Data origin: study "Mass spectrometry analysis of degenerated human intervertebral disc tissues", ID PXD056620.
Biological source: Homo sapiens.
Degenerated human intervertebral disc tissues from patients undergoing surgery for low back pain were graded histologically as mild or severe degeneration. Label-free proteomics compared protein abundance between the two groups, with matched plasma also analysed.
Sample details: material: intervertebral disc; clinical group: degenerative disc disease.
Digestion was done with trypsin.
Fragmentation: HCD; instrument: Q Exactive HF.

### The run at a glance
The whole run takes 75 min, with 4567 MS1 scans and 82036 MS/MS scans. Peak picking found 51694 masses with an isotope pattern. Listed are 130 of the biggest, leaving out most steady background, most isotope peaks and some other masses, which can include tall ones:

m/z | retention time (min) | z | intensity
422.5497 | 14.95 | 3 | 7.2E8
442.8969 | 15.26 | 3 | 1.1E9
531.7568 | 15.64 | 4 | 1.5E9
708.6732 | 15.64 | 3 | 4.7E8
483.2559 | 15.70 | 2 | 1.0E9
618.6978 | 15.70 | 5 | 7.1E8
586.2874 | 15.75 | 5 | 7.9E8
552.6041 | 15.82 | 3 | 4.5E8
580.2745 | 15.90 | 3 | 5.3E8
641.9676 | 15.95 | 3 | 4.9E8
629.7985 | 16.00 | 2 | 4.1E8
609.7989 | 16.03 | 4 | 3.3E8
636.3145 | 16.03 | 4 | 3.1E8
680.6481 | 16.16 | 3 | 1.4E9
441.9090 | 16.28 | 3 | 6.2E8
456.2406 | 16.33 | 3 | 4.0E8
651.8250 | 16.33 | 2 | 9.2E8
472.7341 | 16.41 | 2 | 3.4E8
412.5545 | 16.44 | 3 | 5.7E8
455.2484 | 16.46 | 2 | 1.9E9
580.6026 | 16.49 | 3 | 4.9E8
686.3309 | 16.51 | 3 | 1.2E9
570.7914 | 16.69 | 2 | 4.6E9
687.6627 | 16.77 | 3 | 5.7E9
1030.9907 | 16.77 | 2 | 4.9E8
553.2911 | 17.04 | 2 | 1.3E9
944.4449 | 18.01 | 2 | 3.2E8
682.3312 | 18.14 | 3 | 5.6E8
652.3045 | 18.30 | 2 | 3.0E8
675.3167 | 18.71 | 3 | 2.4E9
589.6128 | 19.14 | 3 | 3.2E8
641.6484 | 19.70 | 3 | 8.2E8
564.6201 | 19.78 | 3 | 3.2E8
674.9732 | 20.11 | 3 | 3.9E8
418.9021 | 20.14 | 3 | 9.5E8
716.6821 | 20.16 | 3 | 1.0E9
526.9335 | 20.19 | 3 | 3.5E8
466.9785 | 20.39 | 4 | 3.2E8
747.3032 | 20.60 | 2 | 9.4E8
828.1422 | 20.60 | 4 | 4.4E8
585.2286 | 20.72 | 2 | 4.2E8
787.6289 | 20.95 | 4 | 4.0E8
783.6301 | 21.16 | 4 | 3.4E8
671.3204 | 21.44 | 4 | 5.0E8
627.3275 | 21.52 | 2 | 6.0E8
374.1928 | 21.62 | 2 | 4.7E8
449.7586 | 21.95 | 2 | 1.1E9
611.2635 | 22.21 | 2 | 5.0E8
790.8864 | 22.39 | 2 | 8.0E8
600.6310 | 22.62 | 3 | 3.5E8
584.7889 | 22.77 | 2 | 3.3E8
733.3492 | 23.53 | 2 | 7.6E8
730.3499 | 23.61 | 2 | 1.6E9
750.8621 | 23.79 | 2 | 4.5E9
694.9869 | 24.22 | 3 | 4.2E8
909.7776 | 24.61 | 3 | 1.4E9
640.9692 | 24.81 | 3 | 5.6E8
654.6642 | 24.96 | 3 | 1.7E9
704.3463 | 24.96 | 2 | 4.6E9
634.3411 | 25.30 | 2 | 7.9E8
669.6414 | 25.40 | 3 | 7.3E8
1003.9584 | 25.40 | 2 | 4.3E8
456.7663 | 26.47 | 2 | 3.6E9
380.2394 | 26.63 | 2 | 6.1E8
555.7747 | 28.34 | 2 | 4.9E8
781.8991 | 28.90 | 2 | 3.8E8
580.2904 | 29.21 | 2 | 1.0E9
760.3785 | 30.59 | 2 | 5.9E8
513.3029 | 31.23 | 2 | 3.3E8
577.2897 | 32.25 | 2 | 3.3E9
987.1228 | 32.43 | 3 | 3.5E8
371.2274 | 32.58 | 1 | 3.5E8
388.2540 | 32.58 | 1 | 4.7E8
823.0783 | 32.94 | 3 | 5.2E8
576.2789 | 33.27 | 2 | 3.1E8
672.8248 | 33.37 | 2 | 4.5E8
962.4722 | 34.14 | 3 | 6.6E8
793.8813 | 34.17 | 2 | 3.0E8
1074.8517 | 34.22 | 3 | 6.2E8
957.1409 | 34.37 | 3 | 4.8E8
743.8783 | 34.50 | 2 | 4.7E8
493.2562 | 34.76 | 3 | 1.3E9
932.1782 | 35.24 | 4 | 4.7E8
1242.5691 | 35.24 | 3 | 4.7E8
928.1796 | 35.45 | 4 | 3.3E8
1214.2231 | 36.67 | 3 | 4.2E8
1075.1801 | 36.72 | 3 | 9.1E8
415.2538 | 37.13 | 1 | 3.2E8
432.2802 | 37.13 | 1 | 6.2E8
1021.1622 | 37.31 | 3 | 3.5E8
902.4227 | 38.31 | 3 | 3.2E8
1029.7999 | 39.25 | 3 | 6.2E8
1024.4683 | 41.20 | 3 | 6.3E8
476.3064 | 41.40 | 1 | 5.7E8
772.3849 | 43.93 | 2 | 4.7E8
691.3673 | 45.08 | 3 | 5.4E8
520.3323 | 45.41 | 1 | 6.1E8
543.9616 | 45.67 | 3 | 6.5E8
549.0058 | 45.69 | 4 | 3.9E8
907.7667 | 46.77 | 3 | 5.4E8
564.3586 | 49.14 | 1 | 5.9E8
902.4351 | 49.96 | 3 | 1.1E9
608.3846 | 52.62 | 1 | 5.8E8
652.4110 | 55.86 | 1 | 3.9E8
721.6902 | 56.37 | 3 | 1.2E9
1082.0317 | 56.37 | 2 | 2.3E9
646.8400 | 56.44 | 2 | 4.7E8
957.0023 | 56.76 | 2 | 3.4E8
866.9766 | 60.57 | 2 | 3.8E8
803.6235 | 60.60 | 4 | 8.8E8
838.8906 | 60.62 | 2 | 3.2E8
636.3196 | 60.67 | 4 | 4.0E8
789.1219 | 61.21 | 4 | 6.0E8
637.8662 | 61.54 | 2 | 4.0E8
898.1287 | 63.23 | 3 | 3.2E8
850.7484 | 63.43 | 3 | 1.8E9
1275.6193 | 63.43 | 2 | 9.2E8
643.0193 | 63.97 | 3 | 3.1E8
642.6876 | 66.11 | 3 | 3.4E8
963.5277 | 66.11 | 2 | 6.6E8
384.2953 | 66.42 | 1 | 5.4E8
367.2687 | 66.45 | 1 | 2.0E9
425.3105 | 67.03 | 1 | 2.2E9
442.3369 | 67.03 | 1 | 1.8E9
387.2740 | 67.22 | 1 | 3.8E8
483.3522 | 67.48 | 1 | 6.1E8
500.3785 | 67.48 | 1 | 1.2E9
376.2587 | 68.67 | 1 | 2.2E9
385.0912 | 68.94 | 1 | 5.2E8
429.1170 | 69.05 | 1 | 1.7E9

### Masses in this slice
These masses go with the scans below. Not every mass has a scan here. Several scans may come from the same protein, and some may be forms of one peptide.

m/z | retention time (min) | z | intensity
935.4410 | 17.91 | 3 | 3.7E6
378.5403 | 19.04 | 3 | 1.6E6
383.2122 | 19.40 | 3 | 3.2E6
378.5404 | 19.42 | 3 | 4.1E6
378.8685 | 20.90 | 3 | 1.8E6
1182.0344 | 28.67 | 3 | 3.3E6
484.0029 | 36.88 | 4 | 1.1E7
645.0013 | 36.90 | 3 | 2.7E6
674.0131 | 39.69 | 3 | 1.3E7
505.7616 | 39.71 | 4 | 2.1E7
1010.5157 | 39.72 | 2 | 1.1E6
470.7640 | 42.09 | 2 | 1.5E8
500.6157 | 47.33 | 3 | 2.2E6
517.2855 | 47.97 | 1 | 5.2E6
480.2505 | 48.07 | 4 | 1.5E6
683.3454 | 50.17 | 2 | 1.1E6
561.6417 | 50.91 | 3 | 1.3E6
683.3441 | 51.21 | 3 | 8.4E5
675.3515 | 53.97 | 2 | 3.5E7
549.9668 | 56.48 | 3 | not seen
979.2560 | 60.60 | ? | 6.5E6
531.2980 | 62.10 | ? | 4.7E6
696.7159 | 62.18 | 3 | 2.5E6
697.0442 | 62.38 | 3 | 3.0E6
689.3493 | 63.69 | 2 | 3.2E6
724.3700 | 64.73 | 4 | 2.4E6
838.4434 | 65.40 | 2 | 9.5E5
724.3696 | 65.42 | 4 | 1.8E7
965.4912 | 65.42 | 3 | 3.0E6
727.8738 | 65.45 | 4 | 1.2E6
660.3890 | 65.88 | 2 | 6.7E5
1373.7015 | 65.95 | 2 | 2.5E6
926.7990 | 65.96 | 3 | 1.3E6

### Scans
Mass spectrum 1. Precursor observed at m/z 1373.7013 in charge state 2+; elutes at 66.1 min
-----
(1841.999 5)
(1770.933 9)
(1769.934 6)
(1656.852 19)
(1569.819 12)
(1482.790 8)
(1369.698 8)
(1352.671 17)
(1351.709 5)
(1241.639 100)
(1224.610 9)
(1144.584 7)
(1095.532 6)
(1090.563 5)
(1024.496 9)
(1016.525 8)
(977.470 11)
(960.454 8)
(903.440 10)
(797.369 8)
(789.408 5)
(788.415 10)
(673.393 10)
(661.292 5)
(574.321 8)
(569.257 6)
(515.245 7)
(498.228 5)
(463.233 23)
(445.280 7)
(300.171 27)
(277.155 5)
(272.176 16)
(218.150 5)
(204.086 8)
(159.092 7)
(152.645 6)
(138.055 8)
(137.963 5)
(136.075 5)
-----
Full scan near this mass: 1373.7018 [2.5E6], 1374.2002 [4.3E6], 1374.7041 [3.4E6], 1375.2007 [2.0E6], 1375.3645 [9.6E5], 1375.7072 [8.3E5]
Explained peaks: y12 = 1241.639 | b2 = 300.171 | b3 = 463.233 | y16 = 1656.852 | y13-NH3 = 1352.671 | a2 = 272.176 | y15 = 1569.819 | b8 = 977.470 | y7 = 788.415 | y8 = 903.440 | y6 = 673.393 | y12-NH3 = 1224.610 | y17 13C = 1770.933 | y5 = 574.321 | y9 = 1016.525 | y13 = 1369.698 | y14 = 1482.790 | b8-NH3 = 960.454 | y4 = 445.280 | imm W = 159.092 | y11 = 1144.584 | y17 = 1769.934 | internal-PGALDD = 569.257 | internal-LY = 277.155 | y13-H2O = 1351.709 | imm Y = 136.075 | y2 = 218.150 | b9 = 1090.563
Candidates:
#1 WLYLSENALSSLQPGALDDVENLAK	confident
From: Chondroadherin (CHAD, O15335)

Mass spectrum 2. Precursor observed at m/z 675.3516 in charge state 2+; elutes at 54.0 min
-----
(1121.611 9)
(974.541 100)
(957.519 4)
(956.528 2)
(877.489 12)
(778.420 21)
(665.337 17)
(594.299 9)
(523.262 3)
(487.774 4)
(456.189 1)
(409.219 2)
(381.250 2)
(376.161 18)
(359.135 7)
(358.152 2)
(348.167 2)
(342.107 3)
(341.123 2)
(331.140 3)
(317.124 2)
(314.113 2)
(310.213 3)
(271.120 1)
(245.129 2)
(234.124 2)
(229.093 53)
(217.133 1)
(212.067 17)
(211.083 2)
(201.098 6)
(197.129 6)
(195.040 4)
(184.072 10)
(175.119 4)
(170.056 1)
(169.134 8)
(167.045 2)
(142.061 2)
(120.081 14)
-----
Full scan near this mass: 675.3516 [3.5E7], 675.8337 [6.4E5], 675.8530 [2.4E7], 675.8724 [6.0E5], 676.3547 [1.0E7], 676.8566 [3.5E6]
Explained peaks: y9 = 974.541 | b2 = 229.093 | y7 = 778.420 | b3 = 376.161 | b2-NH3 = 212.067 | y6 = 665.337 | imm F = 120.081 | y8 = 877.489 | y10 = 1121.611 | y5 = 594.299 | internal-PV-CO = 169.134 | b3-NH3 = 359.135 | internal-PV = 197.129 | a2 = 201.098 | y9-NH3 = 957.519 | y9^2 = 487.774 | y1 = 175.119 | y4 = 523.262 | internal-PVL = 310.213 | b2-H2O = 211.083 | b3-H2O = 358.152 | internal-FP = 245.129 | internal-PVLA = 381.250 | a3 = 348.167 | y9-H2O = 956.528 | y3 = 409.219 | internal-FP-CO = 217.133 | b4-NH3 = 456.189
Candidates:
#1 NNFPVLAANSFR	confident
From: Chondroadherin (CHAD, O15335)

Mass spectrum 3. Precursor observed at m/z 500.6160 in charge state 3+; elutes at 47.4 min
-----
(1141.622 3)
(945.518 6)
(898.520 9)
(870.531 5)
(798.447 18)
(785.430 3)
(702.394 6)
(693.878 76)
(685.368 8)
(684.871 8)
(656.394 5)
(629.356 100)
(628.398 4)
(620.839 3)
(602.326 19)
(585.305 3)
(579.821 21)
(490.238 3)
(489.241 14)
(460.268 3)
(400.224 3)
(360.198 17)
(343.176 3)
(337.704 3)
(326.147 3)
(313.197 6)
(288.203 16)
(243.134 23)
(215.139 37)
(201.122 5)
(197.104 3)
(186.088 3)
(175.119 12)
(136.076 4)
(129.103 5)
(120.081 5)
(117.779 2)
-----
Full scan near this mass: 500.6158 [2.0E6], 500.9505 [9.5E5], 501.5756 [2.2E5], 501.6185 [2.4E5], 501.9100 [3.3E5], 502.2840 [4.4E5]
Explained peaks: y11^2 = 629.356 | y12^2 = 693.878 | a2 = 215.139 | b2 = 243.134 | y10^2 = 579.821 | y5 = 602.326 | y7 = 798.447 | y3 = 360.198 | y4 = 489.241 | y1 = 175.119 | b8 = 898.520 | b6-NH3 = 685.368 | y12-H2O^2 = 684.871 | b6 = 702.394 | internal-VGR = 313.197 | y8 = 945.518 | imm F = 120.081 | internal-GQ = 186.088 | y11-NH3^2 = 620.839 | y5-NH3 = 585.305 | y3-NH3 = 343.176 | b7^2 = 400.224 | internal-VGRF = 460.268
Candidates:
#1 IEVGRFPVLEGQR	confident
From: Sulfhydryl oxidase 1 (QSOX1, O00391)

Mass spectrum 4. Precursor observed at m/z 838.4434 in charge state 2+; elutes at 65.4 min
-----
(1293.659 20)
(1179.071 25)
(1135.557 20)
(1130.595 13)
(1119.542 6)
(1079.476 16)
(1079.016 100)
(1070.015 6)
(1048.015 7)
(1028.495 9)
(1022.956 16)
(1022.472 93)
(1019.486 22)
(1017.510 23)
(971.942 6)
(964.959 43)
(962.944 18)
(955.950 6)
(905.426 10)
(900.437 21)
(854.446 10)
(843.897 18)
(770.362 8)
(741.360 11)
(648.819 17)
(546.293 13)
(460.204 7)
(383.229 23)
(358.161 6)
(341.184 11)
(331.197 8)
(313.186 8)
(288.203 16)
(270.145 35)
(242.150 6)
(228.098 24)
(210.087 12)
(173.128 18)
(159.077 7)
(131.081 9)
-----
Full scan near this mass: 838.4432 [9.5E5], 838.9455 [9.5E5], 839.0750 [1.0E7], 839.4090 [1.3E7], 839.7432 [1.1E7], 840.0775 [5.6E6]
Explained peaks: b2 = 270.145 | y8 = 1017.510 | b3 = 383.229 | y10 = 1293.659 | y2 = 288.203 | y9 = 1130.595 | b4 = 546.293 | y6 = 741.360 | y7 = 854.446 | a2 = 242.150
Candidates:
#1 [Formyl]-QLIYLYLSHNDIR	probable
From: Chondroadherin (CHAD, O15335)

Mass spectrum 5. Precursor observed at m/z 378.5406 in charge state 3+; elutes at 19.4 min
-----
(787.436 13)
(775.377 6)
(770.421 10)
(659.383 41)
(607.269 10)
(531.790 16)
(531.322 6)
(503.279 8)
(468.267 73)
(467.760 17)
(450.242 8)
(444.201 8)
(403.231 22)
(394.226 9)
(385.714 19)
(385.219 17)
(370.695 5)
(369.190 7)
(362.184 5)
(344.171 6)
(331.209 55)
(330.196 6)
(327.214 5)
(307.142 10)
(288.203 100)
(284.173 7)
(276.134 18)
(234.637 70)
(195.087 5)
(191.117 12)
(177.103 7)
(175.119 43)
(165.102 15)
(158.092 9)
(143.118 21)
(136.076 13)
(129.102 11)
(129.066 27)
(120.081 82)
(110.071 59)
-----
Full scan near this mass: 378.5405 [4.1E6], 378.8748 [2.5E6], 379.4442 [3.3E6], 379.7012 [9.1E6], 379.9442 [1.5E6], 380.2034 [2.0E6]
Explained peaks: y2 = 288.203 | imm F = 120.081 | y1 = 175.119 | y6 = 659.383 | b2 = 129.066 | y3 = 403.231 | y7-NH3^2 = 385.714 | internal-FQ = 276.134 | y3-H2O = 385.219 | y8^2 = 467.760 | y10^2 = 531.790 | y7 = 787.436 | y7-NH3 = 770.421 | y1-NH3 = 158.092 | y7^2 = 394.226 | y9^2 = 503.279 | y4 = 531.322 | y6^2 = 330.196
Candidates:
#1 AGAFQGAKDLR	confident
From: Chondroadherin (CHAD, O15335)

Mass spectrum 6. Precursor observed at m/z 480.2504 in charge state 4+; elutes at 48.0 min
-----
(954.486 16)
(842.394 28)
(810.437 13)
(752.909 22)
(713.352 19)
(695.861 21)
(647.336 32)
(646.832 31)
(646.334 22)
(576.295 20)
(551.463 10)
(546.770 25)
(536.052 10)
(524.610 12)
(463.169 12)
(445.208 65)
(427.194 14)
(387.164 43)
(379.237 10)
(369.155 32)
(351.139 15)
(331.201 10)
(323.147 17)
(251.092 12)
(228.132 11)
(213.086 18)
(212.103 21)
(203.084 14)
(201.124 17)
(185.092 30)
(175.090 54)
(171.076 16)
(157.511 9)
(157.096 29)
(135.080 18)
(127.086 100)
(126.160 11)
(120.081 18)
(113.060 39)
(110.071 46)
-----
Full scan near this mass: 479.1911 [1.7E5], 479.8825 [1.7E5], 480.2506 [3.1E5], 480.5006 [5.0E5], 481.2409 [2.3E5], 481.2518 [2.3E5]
Explained peaks: a2 = 175.090 | imm H = 110.071 | y10^2 13C = 647.336 | y10^2 = 646.832 | y6 = 842.394 | y8^2 = 546.770 | y12^2 = 752.909 | y4 = 576.295 | b7 = 713.352 | b2 = 203.084
Candidates:
#1 AMPNLVSLHLQ[Deamidated]HC[Carbamidomethyl]QIR	probable
From: Chondroadherin (CHAD, O15335)

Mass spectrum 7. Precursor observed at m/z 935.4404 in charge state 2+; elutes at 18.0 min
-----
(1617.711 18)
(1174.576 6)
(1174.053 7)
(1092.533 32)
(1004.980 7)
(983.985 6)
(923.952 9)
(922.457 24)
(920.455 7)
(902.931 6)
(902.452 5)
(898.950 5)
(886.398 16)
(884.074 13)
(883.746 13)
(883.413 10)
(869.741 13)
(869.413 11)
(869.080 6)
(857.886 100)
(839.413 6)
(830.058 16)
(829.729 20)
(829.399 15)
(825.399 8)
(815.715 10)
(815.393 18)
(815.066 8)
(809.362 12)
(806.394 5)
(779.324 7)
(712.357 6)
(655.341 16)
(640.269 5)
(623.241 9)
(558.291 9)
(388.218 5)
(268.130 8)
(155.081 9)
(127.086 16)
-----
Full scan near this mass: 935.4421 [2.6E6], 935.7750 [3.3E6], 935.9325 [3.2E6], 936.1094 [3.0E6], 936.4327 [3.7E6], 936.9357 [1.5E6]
Explained peaks: -
Candidates: unknown

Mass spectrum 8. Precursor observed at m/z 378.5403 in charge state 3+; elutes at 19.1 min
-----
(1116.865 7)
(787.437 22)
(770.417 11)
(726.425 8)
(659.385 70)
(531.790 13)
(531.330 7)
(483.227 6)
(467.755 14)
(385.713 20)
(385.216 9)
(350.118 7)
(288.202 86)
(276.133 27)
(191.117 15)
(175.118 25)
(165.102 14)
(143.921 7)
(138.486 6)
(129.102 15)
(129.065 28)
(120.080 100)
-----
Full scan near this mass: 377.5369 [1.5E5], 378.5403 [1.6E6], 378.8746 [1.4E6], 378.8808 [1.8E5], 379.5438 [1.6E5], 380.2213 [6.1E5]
Same precursor as scan 5 and at about the same time. Recurring here: that scan's b2, y1, y2, y4, y6, y7, y8^2 and y10^2.
Explained peaks: imm F = 120.080 | y2 = 288.202 | y6 = 659.385 | b2 = 129.065 | internal-FQ = 276.133 | y1 = 175.118 | y7 = 787.437 | y7-NH3^2 = 385.713 | y8^2 = 467.755 | y10^2 = 531.790 | y7-NH3 = 770.417 | y3-H2O = 385.216 | y4 = 531.330
Candidates:
#1 AGAFQGAKDLR	confident
From: Chondroadherin (CHAD, O15335)

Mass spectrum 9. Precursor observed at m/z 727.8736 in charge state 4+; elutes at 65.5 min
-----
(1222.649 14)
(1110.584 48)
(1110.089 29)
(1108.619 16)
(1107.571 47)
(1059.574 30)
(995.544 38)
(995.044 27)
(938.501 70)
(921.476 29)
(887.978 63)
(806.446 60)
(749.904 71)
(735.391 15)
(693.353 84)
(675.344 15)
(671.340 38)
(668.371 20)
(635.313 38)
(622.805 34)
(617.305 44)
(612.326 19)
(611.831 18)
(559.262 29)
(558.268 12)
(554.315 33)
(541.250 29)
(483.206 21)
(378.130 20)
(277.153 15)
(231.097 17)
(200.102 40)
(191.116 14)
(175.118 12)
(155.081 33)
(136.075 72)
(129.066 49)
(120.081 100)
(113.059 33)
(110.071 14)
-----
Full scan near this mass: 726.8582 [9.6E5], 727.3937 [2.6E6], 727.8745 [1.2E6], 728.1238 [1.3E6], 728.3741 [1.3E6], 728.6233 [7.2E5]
Explained peaks: imm F = 120.081 | imm Y = 136.075 | y12^2 = 749.904 | y15^2 = 938.501 | y14^2 = 887.978 | y13^2 = 806.446 | b2 = 129.066 | y18^2 13C = 1110.584 | b3 = 200.102 | y16^2 13C = 995.544 | y9^2 = 554.315 | y17^2 = 1059.574 | y18^2 = 1110.089 | y16^2 = 995.044 | internal-FDD = 378.130 | y11^2 = 668.371 | y10^2 = 611.831 | internal-TE = 231.097 | internal-YL = 277.153 | imm H = 110.071 | y10 = 1222.649 | y1 = 175.118
Candidates:
#1 AGAFDDLTELTYLYLDHNK[Methyl]VTELPR	likely
#2 AGAFDDLTELTYLYLDHNKVTE[Methyl]LPR	unlikely
From: Chondroadherin (CHAD, O15335), if the peptide is right

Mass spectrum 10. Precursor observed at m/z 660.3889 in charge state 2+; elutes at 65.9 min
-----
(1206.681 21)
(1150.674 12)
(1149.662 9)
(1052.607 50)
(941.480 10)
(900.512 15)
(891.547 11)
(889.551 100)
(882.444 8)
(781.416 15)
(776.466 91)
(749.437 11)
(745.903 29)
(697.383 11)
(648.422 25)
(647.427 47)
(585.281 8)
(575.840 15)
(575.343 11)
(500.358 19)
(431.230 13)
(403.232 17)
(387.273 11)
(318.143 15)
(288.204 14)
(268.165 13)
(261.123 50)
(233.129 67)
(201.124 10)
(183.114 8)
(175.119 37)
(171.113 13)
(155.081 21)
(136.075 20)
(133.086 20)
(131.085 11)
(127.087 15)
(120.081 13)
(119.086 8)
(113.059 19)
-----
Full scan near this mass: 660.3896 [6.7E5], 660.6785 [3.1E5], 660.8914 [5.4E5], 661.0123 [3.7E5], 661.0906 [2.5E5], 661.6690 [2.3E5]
Explained peaks: y7 = 889.551 | y6 = 776.466 | internal-PY-CO = 233.129 | y8 = 1052.607 | internal-PY = 261.123 | y5 = 647.427 | y1 = 175.119 | internal-GP = 155.081 | y10 = 1206.681 | imm Y = 136.075 | y4 = 500.358 | a4 = 403.232 | internal-GPY = 318.143 | internal-GP-CO = 127.087 | y9^2 13C = 575.840 | y2 = 288.204 | imm F = 120.081 | b4 = 431.230 | b2 = 171.113 | b3 = 268.165 | y9 13C = 1150.674 | y3 = 387.273 | y9^2 = 575.343 | y9 = 1149.662
Candidates:
#1 LGPYLEFLVLR	confident
From: Inter-alpha-trypsin inhibitor heavy chain H6 (ITIH6, Q6UXX5)

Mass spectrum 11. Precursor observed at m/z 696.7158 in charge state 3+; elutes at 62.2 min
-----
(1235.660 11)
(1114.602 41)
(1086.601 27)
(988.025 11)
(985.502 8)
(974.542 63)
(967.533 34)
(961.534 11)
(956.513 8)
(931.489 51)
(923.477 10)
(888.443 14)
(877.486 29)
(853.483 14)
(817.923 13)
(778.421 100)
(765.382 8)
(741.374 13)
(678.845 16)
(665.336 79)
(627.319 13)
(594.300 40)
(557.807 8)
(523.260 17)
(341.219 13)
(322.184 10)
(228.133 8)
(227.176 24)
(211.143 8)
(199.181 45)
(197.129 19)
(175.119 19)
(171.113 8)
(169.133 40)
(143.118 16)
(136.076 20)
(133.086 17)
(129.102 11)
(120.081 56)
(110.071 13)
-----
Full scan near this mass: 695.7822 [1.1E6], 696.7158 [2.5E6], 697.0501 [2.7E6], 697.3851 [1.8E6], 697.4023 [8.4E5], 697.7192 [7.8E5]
Against scan 2, this peptide measures about 738.44 Da heavier. The peaks in common include that scan's y1, y4, y5, y6, y7, y8 and y9. Moved by the same mass: that scan's b2 to 967.533 (b8 here), b3 to 1114.602 (b9 here).
Explained peaks: y7 = 778.421 | y6 = 665.336 | y9 = 974.542 | imm F = 120.081 | y16^2 = 931.489 | a2 = 199.181 | b9 = 1114.602 | y5 = 594.300 | internal-PV-CO = 169.133 | b8 = 967.533 | y8 = 877.486 | a9 = 1086.601 | b2 = 227.176 | y1 = 175.119 | internal-PV = 197.129 | y4 = 523.260 | b7 = 853.483 | b3 = 341.219 | y14^2 = 817.923 | y11 = 1235.660 | y17^2 = 988.025 | y2 = 322.184 | b9^2 = 557.807 | internal-LN = 228.133
Candidates:
#1 LLNLQRN[Deamidated]NFPVLAANSFR	likely
#2 LLNLQ[Deamidated]RNNFPVLAANSFR	unlikely
From: Chondroadherin (CHAD, O15335)

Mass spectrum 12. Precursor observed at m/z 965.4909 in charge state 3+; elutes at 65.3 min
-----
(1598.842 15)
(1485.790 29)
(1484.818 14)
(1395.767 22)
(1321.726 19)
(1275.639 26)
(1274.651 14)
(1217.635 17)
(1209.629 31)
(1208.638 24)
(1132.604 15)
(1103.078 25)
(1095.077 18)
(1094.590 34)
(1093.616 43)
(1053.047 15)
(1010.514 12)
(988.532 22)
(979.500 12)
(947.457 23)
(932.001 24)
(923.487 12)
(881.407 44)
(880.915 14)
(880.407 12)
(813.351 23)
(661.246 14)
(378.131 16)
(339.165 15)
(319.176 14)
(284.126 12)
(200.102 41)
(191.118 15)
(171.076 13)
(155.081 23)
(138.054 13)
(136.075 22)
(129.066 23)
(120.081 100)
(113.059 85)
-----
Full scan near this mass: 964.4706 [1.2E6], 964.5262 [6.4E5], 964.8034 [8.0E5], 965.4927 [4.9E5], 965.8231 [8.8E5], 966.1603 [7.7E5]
Explained peaks: imm F = 120.081 | y9 = 1093.616 | b3 = 200.102 | y18^2 = 1103.078 | y10 = 1208.638 | b2 = 129.066 | imm Y = 136.075 | y11 = 1321.726 | internal-FDD = 378.131 | y21^2 = 1274.651
Candidates:
#1 AGAFDDLTELTYLYLDHNKVTELPR	probable
From: Chondroadherin (CHAD, O15335)

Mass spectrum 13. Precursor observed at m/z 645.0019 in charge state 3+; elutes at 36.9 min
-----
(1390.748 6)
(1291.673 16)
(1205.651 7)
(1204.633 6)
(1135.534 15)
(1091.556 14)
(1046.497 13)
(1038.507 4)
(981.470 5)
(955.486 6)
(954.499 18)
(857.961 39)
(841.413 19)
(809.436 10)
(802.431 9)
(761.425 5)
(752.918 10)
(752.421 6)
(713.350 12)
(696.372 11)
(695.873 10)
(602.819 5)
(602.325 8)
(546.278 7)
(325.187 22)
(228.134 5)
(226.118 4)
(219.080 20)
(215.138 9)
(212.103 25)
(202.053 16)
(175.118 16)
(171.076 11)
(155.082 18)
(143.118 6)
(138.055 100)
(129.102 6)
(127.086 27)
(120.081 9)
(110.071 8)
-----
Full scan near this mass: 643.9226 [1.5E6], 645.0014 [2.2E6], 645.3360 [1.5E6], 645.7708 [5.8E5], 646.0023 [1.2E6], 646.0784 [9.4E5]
Explained peaks: y14^2 = 857.961 | internal-PNL = 325.187 | b2 = 219.080 | y6 = 841.413 | y7 = 954.499 | b2-CH4SO = 155.082 | y10 = 1291.673 | y1 = 175.118 | y8 = 1091.556 | y5 = 713.350 | y11^2 13C = 696.372 | y13^2 = 809.436 | y11^2 = 695.873 | y12^2 13C = 752.918 | imm H = 110.071 | y8^2 = 546.278 | y12^2 = 752.421 | y11 = 1390.748 | y9 = 1204.633 | y9^2 = 602.819
Candidates:
#1 AM[Oxidation]PNLVSLHLQHC[Carbamidomethyl]QIR	confident
From: Chondroadherin (CHAD, O15335)

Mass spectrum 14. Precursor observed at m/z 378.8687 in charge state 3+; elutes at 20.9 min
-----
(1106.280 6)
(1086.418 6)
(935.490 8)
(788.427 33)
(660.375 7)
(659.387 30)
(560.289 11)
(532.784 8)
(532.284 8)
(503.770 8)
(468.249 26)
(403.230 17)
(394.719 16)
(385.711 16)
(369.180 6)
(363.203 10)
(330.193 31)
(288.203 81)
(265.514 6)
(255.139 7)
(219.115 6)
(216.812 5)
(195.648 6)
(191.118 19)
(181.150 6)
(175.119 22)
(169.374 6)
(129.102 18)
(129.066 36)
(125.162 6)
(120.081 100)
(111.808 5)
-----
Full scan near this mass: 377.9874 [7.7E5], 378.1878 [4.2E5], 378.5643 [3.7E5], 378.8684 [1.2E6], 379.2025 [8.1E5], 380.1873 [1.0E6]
Against scan 5, this peptide measures about 0.98 Da heavier. Shared peaks include scan 5's b2, y1, y2, y3, y6 and y6^2. Moved by the same mass, divided by the ion's charge: that scan's y7 to 788.427, y7^2 to 394.719, y8^2 to 468.249, y9^2 to 503.770, y10^2 to 532.284.
Explained peaks: imm F = 120.081 | y2 = 288.203 | b2 = 129.066 | y7 = 788.427 | y6^2 = 330.193 | y6 = 659.387 | y8^2 = 468.249 | y1 = 175.119 | internal-AF-CO = 191.118 | y3 = 403.230 | y7-H2O^2 = 385.711 | y7^2 = 394.719 | y10^2 13C = 532.784 | y10^2 = 532.284 | y8 = 935.490 | y9^2 = 503.770 | internal-AF = 219.115
Candidates:
#1 AGAFQ[Deamidated]GAKDLR	confident
From: Chondroadherin (CHAD, O15335)

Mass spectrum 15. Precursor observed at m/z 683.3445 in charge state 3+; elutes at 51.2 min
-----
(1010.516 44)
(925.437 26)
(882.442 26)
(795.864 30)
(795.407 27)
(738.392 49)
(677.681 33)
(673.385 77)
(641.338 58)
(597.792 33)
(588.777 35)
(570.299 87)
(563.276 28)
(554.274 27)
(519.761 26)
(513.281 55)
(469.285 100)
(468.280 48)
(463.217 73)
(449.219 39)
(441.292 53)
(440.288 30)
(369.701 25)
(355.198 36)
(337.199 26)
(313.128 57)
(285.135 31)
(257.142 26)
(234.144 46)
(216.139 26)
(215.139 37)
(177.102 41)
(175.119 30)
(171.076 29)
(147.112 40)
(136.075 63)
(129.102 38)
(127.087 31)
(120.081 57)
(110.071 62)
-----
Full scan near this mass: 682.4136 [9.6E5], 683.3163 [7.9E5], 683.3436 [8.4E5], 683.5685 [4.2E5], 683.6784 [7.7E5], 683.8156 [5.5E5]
Explained peaks: y7 = 673.385 | b7^2 = 463.217 | imm Y = 136.075 | imm H = 110.071 | imm F = 120.081 | b2 = 313.128 | y2 = 234.144 | y10 = 1010.516 | y1 = 147.112 | y1-H2O = 129.102 | b10-H2O^2 = 597.792 | precursor-NH3^3 = 677.681 | a2 = 285.135 | b9^2 = 563.276 | b9-H2O^2 = 554.274 | b8^2 = 519.761 | y7^2 = 337.199 | b7 = 925.437
Candidates:
#1 [Formyl]-FHVDRNQLSSYPSAALSK	unlikely
From: Chondroadherin (CHAD, O15335), if the peptide is right

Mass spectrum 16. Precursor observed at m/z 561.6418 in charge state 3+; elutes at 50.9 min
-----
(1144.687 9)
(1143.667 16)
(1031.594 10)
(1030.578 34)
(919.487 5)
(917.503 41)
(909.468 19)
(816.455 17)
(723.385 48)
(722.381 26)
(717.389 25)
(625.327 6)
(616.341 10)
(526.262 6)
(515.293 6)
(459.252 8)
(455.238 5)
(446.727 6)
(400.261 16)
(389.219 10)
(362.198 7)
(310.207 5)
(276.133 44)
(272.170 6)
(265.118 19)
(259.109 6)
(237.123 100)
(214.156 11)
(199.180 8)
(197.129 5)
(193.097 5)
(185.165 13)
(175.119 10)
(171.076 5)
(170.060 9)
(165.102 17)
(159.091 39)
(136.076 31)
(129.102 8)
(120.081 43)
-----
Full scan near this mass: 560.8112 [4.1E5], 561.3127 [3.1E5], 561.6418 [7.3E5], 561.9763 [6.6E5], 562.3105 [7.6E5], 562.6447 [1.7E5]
Explained peaks: a2 = 237.123 | internal-FQ = 276.133 | imm F = 120.081 | y8 = 917.503 | y9 = 1030.578 | imm Y = 136.076 | y6 = 717.389 | b2 = 265.118 | y7 = 816.455 | y3 = 400.261 | y10 = 1143.667 | internal-FQI = 389.219 | y5 = 616.341 | y1 = 175.119 | y8^2 = 459.252 | y2 = 272.170 | y4 = 515.293
Candidates:
#1 TYFQIITVTTDKPR	confident
From: Inter-alpha-trypsin inhibitor heavy chain H6 (ITIH6, Q6UXX5)

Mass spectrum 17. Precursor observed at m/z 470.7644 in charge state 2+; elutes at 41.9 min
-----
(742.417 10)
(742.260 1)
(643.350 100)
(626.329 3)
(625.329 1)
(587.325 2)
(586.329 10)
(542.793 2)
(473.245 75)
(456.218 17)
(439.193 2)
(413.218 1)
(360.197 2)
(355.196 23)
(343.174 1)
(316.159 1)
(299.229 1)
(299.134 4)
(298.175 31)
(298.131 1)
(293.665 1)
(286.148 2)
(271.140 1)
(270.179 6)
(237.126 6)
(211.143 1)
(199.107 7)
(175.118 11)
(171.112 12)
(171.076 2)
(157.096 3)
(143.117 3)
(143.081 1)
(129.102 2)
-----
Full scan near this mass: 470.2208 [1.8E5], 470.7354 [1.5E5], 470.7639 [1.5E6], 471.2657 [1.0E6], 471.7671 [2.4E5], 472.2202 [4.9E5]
Explained peaks: y7 = 643.350 | b3 = 298.175 | b4 = 355.196 | internal-GL = 171.112 | y1 = 175.118 | y6 = 586.329 | a3 = 270.179 | internal-GPGS = 299.134 | y7-NH3 = 626.329 | internal-GL-CO = 143.117 | y6^2 = 293.665
Candidates:
#1 LSPGPGSGLR	likely
From: Astrotactin-2 (ASTN2, O75129), if the peptide is right

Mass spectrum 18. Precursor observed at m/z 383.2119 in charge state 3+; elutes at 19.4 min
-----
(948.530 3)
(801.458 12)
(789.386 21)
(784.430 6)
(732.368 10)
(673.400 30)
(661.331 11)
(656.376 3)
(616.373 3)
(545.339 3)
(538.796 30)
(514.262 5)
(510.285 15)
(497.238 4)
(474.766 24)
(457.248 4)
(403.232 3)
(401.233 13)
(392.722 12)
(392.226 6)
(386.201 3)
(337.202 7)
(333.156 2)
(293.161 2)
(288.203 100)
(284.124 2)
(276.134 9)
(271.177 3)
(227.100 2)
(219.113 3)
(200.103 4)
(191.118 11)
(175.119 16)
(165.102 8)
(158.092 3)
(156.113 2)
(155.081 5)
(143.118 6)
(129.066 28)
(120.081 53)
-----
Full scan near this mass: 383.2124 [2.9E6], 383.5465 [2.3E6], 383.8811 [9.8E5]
Against scan 5, the neutral mass is about 14.01 Da heavier. Shared peaks include scan 5's b2, y1, y2 and y3. Moved by the same mass, divided by the ion's charge: that scan's y4 to 545.339, y6 to 673.400, y6^2 to 337.202, y7 to 801.458, y7^2 to 401.233.
Explained peaks: y2 = 288.203 | imm F = 120.081 | y10^2 = 538.796 | y6 = 673.400 | b2 = 129.066 | y8^2 = 474.766 | y1 = 175.119 | y9^2 = 510.285 | y7^2 = 401.233 | y7-NH3^2 = 392.722 | y7 = 801.458 | internal-AF-CO = 191.118 | internal-FQ = 276.134 | y6^2 = 337.202 | y7-NH3 = 784.430 | y7-H2O^2 = 392.226 | b3 = 200.103 | y5 = 616.373 | y6-NH3 = 656.376 | y3-NH3 = 386.201 | y1-NH3 = 158.092 | y2-NH3 = 271.177 | y8 = 948.530 | y4 = 545.339 | y3 = 403.232 | internal-AF = 219.113 | internal-FQG = 333.156
Candidates:
#1 AGAFQGAK[Methyl]DLR	probable
From: Chondroadherin (CHAD, O15335)

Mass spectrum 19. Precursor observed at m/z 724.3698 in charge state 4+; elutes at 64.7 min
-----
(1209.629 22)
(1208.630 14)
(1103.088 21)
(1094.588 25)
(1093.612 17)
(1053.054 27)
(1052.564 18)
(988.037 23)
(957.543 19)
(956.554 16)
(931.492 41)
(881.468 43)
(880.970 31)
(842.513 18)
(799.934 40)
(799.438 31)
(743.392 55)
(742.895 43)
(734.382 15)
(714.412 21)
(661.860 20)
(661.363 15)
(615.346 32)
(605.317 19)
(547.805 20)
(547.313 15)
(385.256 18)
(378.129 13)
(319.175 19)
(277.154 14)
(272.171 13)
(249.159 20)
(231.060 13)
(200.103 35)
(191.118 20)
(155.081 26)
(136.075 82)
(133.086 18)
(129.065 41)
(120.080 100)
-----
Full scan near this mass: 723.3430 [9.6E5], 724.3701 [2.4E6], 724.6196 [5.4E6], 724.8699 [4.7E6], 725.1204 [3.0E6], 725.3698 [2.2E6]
Same neutral mass as scan 12, in a different charge state. The peaks in common include that scan's b2, b3, y9, y10 and y18^2.
Explained peaks: imm F = 120.080 | imm Y = 136.075 | y12^2 13C = 743.392 | y12^2 = 742.895 | y14^2 13C = 881.468 | b2 = 129.065 | y15^2 = 931.492 | y13^2 13C = 799.934 | b3 = 200.103 | y5 = 615.346 | y13^2 = 799.438 | y14^2 = 880.970 | y16^2 = 988.037 | y18^2 = 1103.088 | y6 = 714.412 | internal-YL-CO = 249.159 | y11^2 13C = 661.860 | y3 = 385.256 | y17^2 = 1052.564 | y7 = 842.513 | y9 = 1093.612 | y8 = 956.554 | y9^2 = 547.313 | y11^2 = 661.363 | y12-NH3^2 = 734.382 | internal-YL = 277.154 | y10 = 1208.630 | internal-FDD = 378.129 | y2 = 272.171 | internal-DD = 231.060
Candidates:
#1 AGAFDDLTELTYLYLDHNKVTELPR	confident
From: Chondroadherin (CHAD, O15335)

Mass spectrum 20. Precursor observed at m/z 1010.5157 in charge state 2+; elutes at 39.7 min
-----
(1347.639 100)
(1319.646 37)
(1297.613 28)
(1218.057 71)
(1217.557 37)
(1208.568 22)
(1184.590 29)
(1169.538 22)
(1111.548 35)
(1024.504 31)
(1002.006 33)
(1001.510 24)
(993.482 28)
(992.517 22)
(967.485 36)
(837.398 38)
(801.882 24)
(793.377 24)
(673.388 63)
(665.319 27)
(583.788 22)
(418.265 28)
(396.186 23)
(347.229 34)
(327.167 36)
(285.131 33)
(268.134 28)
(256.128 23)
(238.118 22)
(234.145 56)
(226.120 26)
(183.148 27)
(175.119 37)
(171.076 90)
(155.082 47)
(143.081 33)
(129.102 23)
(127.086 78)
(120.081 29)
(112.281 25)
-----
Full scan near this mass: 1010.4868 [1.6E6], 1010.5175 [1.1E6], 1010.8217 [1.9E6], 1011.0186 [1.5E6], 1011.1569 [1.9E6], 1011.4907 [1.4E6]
Explained peaks: b11 = 1347.639 | y7 = 673.388 | y2 = 234.145 | b15^2 = 837.398 | a11 = 1319.646 | internal-PSAA = 327.167 | y3 = 347.229 | precursor-NH3^2 = 1002.006 | b2 = 285.131 | internal-AA = 143.081 | imm F = 120.081 | b10 = 1184.590 | b8-NH3 = 993.482 | y4 = 418.265 | b11-H2O^2 = 665.319 | precursor-H2O^2 = 1001.510 | b14^2 = 801.882 | b14-NH3^2 = 793.377 | y1-H2O = 129.102 | internal-PSA = 256.128 | internal-PSA-H2O = 238.118 | b8-H2O = 992.517 | b10-H2O^2 = 583.788
Candidates:
#1 FHVDRNQLSSYPSAALSK	probable
From: Chondroadherin (CHAD, O15335)

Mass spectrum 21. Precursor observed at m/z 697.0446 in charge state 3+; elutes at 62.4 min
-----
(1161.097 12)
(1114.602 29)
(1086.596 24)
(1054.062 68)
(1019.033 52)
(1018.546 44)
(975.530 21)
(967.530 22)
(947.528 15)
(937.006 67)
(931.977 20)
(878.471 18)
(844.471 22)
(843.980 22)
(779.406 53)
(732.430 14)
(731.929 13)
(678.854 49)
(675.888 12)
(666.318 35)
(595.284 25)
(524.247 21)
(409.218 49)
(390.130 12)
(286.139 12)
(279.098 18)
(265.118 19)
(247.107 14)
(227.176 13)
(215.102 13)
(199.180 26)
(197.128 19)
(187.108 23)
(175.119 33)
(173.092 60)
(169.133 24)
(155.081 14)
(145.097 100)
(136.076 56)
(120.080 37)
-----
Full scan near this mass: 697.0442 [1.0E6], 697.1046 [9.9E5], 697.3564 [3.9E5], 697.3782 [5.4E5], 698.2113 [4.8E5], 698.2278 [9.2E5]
Explained peaks: y7 = 779.406 | y3 = 409.218 | imm F = 120.080 | y6 = 666.318 | y1 = 175.119 | b9 = 1114.602 | a2 = 199.180 | y5 = 595.284 | b8 = 967.530 | y9 = 975.530 | y4 = 524.247 | y16^2 = 931.977 | y8 = 878.471 | b2 = 227.176
Candidates:
#1 LLN[Deamidated]LQRNNFPVLAAN[Deamidated]SFR	unlikely
#2 LLNLQRNN[Deamidated]FPVLAAN[Deamidated]SFR	unlikely
#3 LLNLQRN[Deamidated]NFPVLAAN[Deamidated]SFR	unlikely
#4 LLNLQ[Deamidated]RNNFPVLAAN[Deamidated]SFR	unlikely
From: Chondroadherin (CHAD, O15335)

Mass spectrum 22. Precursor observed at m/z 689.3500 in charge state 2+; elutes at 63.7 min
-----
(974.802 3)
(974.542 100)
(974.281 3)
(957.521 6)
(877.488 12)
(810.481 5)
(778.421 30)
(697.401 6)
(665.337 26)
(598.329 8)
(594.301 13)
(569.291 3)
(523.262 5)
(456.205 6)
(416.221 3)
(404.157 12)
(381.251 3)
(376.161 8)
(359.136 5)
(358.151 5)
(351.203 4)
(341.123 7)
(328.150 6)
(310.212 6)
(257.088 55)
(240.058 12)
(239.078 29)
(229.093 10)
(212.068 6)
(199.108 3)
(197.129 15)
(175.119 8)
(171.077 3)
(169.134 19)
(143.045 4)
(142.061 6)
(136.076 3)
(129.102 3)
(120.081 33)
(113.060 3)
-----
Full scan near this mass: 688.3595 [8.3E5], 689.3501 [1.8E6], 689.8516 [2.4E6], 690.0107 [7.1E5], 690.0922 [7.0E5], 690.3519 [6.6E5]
Against scan 2, the neutral mass is about 28.00 Da heavier. Shared peaks include scan 2's y1, y4, y5, y6, y7, y8 and y9. Moved by the same mass: that scan's b2 to 257.088, b3 to 404.157.
Explained peaks: y9 = 974.542 | b2 = 257.088 | imm F = 120.081 | y7 = 778.421 | b2-H2O = 239.078 | y6 = 665.337 | internal-PV-CO = 169.134 | internal-PV = 197.129 | y5 = 594.301 | b2-NH3 = 240.058 | y8 = 877.488 | b3 = 404.157 | a2 = 229.093 | a3 = 376.161 | y1 = 175.119 | y9-NH3 = 957.521 | internal-PVL = 310.212 | y4 = 523.262 | b1 = 143.045 | internal-PVLA = 381.251
Candidates:
#1 [Formyl]-NNFPVLAANSFR	probable
From: Chondroadherin (CHAD, O15335)

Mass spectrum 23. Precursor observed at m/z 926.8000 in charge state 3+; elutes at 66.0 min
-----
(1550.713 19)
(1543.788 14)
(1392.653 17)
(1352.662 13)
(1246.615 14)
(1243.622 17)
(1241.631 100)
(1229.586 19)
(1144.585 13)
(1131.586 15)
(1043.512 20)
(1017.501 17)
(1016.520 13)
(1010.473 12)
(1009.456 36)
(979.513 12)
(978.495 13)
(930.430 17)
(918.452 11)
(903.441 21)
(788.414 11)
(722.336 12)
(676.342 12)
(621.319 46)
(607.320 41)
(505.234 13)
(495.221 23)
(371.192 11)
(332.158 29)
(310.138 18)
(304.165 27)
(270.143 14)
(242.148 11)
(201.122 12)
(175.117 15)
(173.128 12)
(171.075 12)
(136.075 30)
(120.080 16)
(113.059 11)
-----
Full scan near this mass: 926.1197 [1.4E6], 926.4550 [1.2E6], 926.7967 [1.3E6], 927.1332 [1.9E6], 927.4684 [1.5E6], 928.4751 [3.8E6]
Explained peaks: y12 = 1241.631 | y12^2 = 621.319 | b8 = 1009.456 | imm Y = 136.075 | b2 = 332.158 | a2 = 304.165 | b3 = 495.221 | y8 = 903.441 | b12-NH3 = 1392.653 | y9 = 1016.520 | y11 = 1144.585 | y13-NH3 = 1352.662 | y2-NH3 = 201.122 | y13-H2O^2 = 676.342 | y7 = 788.414 | internal-LQ = 242.148
Candidates:
#1 W[Dioxidation]LYLSENALSSLQPGALDDVENLAK	possible
From: Chondroadherin (CHAD, O15335), if the peptide is right

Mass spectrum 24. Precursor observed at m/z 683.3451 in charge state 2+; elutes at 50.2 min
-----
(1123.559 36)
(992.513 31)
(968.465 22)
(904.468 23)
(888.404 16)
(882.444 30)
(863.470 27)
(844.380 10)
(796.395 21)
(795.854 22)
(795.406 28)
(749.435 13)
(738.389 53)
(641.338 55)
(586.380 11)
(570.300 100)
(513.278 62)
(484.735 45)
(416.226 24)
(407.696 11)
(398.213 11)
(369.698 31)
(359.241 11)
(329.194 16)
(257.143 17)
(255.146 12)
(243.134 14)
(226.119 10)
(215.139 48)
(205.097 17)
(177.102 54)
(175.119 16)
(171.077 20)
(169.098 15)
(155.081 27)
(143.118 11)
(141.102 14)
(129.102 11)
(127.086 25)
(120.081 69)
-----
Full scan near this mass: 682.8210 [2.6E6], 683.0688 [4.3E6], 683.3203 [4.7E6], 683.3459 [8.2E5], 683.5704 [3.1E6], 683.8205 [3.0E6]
Explained peaks: a2 = 215.139 | y9 = 1123.559 | y8 = 992.513 | y7 = 863.470 | y1 = 175.119 | b2 = 243.134 | y6 = 749.435 | y3 = 359.241
Candidates:
#1 EIMENYNIALR	probable
From: Complement factor H (CFH, P08603) (or a close relative)

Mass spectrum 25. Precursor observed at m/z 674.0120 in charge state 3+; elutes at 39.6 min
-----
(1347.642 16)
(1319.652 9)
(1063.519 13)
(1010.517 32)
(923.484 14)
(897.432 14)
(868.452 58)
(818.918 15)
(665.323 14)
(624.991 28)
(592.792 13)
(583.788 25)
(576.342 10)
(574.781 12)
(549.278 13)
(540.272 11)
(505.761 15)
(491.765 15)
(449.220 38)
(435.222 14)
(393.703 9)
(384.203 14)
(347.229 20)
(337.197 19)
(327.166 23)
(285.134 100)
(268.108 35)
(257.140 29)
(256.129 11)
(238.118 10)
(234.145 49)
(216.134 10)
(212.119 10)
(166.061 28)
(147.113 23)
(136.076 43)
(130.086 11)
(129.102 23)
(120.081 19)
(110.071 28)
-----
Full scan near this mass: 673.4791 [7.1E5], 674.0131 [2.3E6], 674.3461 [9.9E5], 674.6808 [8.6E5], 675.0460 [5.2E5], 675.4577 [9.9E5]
Same neutral mass as scan 20, at another charge and at about the same time. Recurring here: scan 20's b2, b11, y2 and y3.
Explained peaks: b2 = 285.134 | y16^2 = 868.452 | y2 = 234.145 | imm Y = 136.076 | b7^2 = 449.220 | b8 = 1010.517 | a2 = 257.140 | y17^3 = 624.991 | imm H = 110.071 | b10-H2O^2 = 583.788 | y1-H2O = 129.102 | y1 = 147.113 | internal-PSAA = 327.166 | y3 = 347.229 | y7^2 = 337.197 | imm F = 120.081 | b11 = 1347.642 | y15^2 = 818.918 | b8^2 = 505.761 | y9 = 923.484 | b11-H2O^2 = 665.323 | b7 = 897.432 | b3 = 384.203 | b9^2 = 549.278 | b10^2 = 592.792 | y1-NH3 = 130.086 | b9-H2O^2 = 540.272 | internal-PSA = 256.129 | y2-H2O = 216.134 | internal-PSA-H2O = 238.118 | a11 = 1319.652
Candidates:
#1 FHVDRNQLSSYPSAALSK	confident
From: Chondroadherin (CHAD, O15335)

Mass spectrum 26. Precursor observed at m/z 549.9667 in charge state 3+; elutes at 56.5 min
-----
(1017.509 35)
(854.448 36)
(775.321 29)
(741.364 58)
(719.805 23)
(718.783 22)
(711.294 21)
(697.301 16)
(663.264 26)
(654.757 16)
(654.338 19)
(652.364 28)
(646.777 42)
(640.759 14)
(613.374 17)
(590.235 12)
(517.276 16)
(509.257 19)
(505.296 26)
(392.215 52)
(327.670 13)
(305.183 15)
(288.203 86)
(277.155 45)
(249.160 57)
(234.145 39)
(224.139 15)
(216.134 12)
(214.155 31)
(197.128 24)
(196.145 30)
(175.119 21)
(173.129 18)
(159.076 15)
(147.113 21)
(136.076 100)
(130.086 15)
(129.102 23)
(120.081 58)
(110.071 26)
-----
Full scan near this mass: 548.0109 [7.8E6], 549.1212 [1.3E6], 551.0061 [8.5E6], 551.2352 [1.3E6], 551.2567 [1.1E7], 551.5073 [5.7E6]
Against scan 4, this peptide measures about 27.99 Da lighter. The peaks in common include scan 4's y2, y6, y7 and y8.
Explained peaks: imm Y = 136.076 | y2 = 288.203 | y6 = 741.364 | internal-IY-CO = 249.160 | internal-IY = 277.155 | y7 = 854.448 | y8 = 1017.509 | a2 = 214.155 | imm H = 110.071 | y1 = 175.119 | y8^2 = 509.257 | y5 = 654.338 | b5-H2O = 613.374 | y4 = 517.276 | b2-H2O = 224.139 | y5^2 = 327.670
Candidates:
#1 QLIYLYLSHNDIR	confident
From: Chondroadherin (CHAD, O15335)

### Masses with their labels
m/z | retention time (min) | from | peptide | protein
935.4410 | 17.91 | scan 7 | unlabelled | -
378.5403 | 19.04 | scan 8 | AGAFQGAKDLR | CHAD
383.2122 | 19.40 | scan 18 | AGAFQGAK[Methyl]DLR | CHAD
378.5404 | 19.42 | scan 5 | AGAFQGAKDLR | CHAD
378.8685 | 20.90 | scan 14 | AGAFQ[Deamidated]GAKDLR | CHAD
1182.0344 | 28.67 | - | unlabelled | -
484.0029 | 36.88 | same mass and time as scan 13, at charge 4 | AM[Oxidation]PNLVSLHLQHC[Carbamidomethyl]QIR | CHAD
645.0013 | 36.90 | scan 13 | AM[Oxidation]PNLVSLHLQHC[Carbamidomethyl]QIR | CHAD
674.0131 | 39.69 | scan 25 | FHVDRNQLSSYPSAALSK | CHAD
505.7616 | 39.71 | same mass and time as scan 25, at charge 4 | FHVDRNQLSSYPSAALSK | CHAD
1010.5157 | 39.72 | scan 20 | FHVDRNQLSSYPSAALSK | CHAD
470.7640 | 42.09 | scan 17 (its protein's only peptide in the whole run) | LSPGPGSGLR (uncertain) | ASTN2, if the peptide is right (rests on one peptide)
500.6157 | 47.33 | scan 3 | IEVGRFPVLEGQR | QSOX1
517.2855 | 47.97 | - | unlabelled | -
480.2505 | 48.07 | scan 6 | AMPNLVSLHLQ[Deamidated]HC[Carbamidomethyl]QIR | CHAD
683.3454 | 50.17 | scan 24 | EIMENYNIALR | CFH (or a close relative)
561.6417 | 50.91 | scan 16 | TYFQIITVTTDKPR | ITIH6
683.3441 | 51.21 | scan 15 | [Formyl]-FHVDRNQLSSYPSAALSK (only a guess) | CHAD, if the peptide is right
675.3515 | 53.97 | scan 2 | NNFPVLAANSFR | CHAD
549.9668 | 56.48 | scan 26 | QLIYLYLSHNDIR | CHAD
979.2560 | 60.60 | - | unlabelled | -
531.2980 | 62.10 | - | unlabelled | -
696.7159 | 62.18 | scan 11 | LLNLQRN[Deamidated]NFPVLAANSFR (site uncertain) | CHAD
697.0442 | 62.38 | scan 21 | LLN[Deamidated]LQRNNFPVLAAN[Deamidated]SFR (site uncertain) | CHAD
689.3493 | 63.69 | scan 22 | [Formyl]-NNFPVLAANSFR | CHAD
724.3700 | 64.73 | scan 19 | AGAFDDLTELTYLYLDHNKVTELPR | CHAD
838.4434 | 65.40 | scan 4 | [Formyl]-QLIYLYLSHNDIR | CHAD
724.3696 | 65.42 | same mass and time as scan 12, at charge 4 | AGAFDDLTELTYLYLDHNKVTELPR | CHAD
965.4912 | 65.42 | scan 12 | AGAFDDLTELTYLYLDHNKVTELPR | CHAD
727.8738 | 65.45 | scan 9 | AGAFDDLTELTYLYLDHNK[Methyl]VTELPR (uncertain) | CHAD, if the peptide is right
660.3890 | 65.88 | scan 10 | LGPYLEFLVLR | ITIH6
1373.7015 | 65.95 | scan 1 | WLYLSENALSSLQPGALDDVENLAK | CHAD
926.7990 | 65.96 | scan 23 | W[Dioxidation]LYLSENALSSLQPGALDDVENLAK (only a guess) | CHAD, if the peptide is right

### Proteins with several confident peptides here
- Scans 1, 2, 4, 5, 6, 8, 11, 12, 13, 14, 18, 19, 20, 21, 22, 25 and 26: 8 peptides of Chondroadherin (CHAD, O15335). These scans cover residues 55-88, 100-112, 116-140 and 164-217 of its 359 residues. Scans 9, 15 and 23 may belong here too.
- Scans 10 and 16: 2 peptides of Inter-alpha-trypsin inhibitor heavy chain H6 (ITIH6, Q6UXX5). These scans cover residues 1140-1153 and 1201-1211 of its 1313 residues.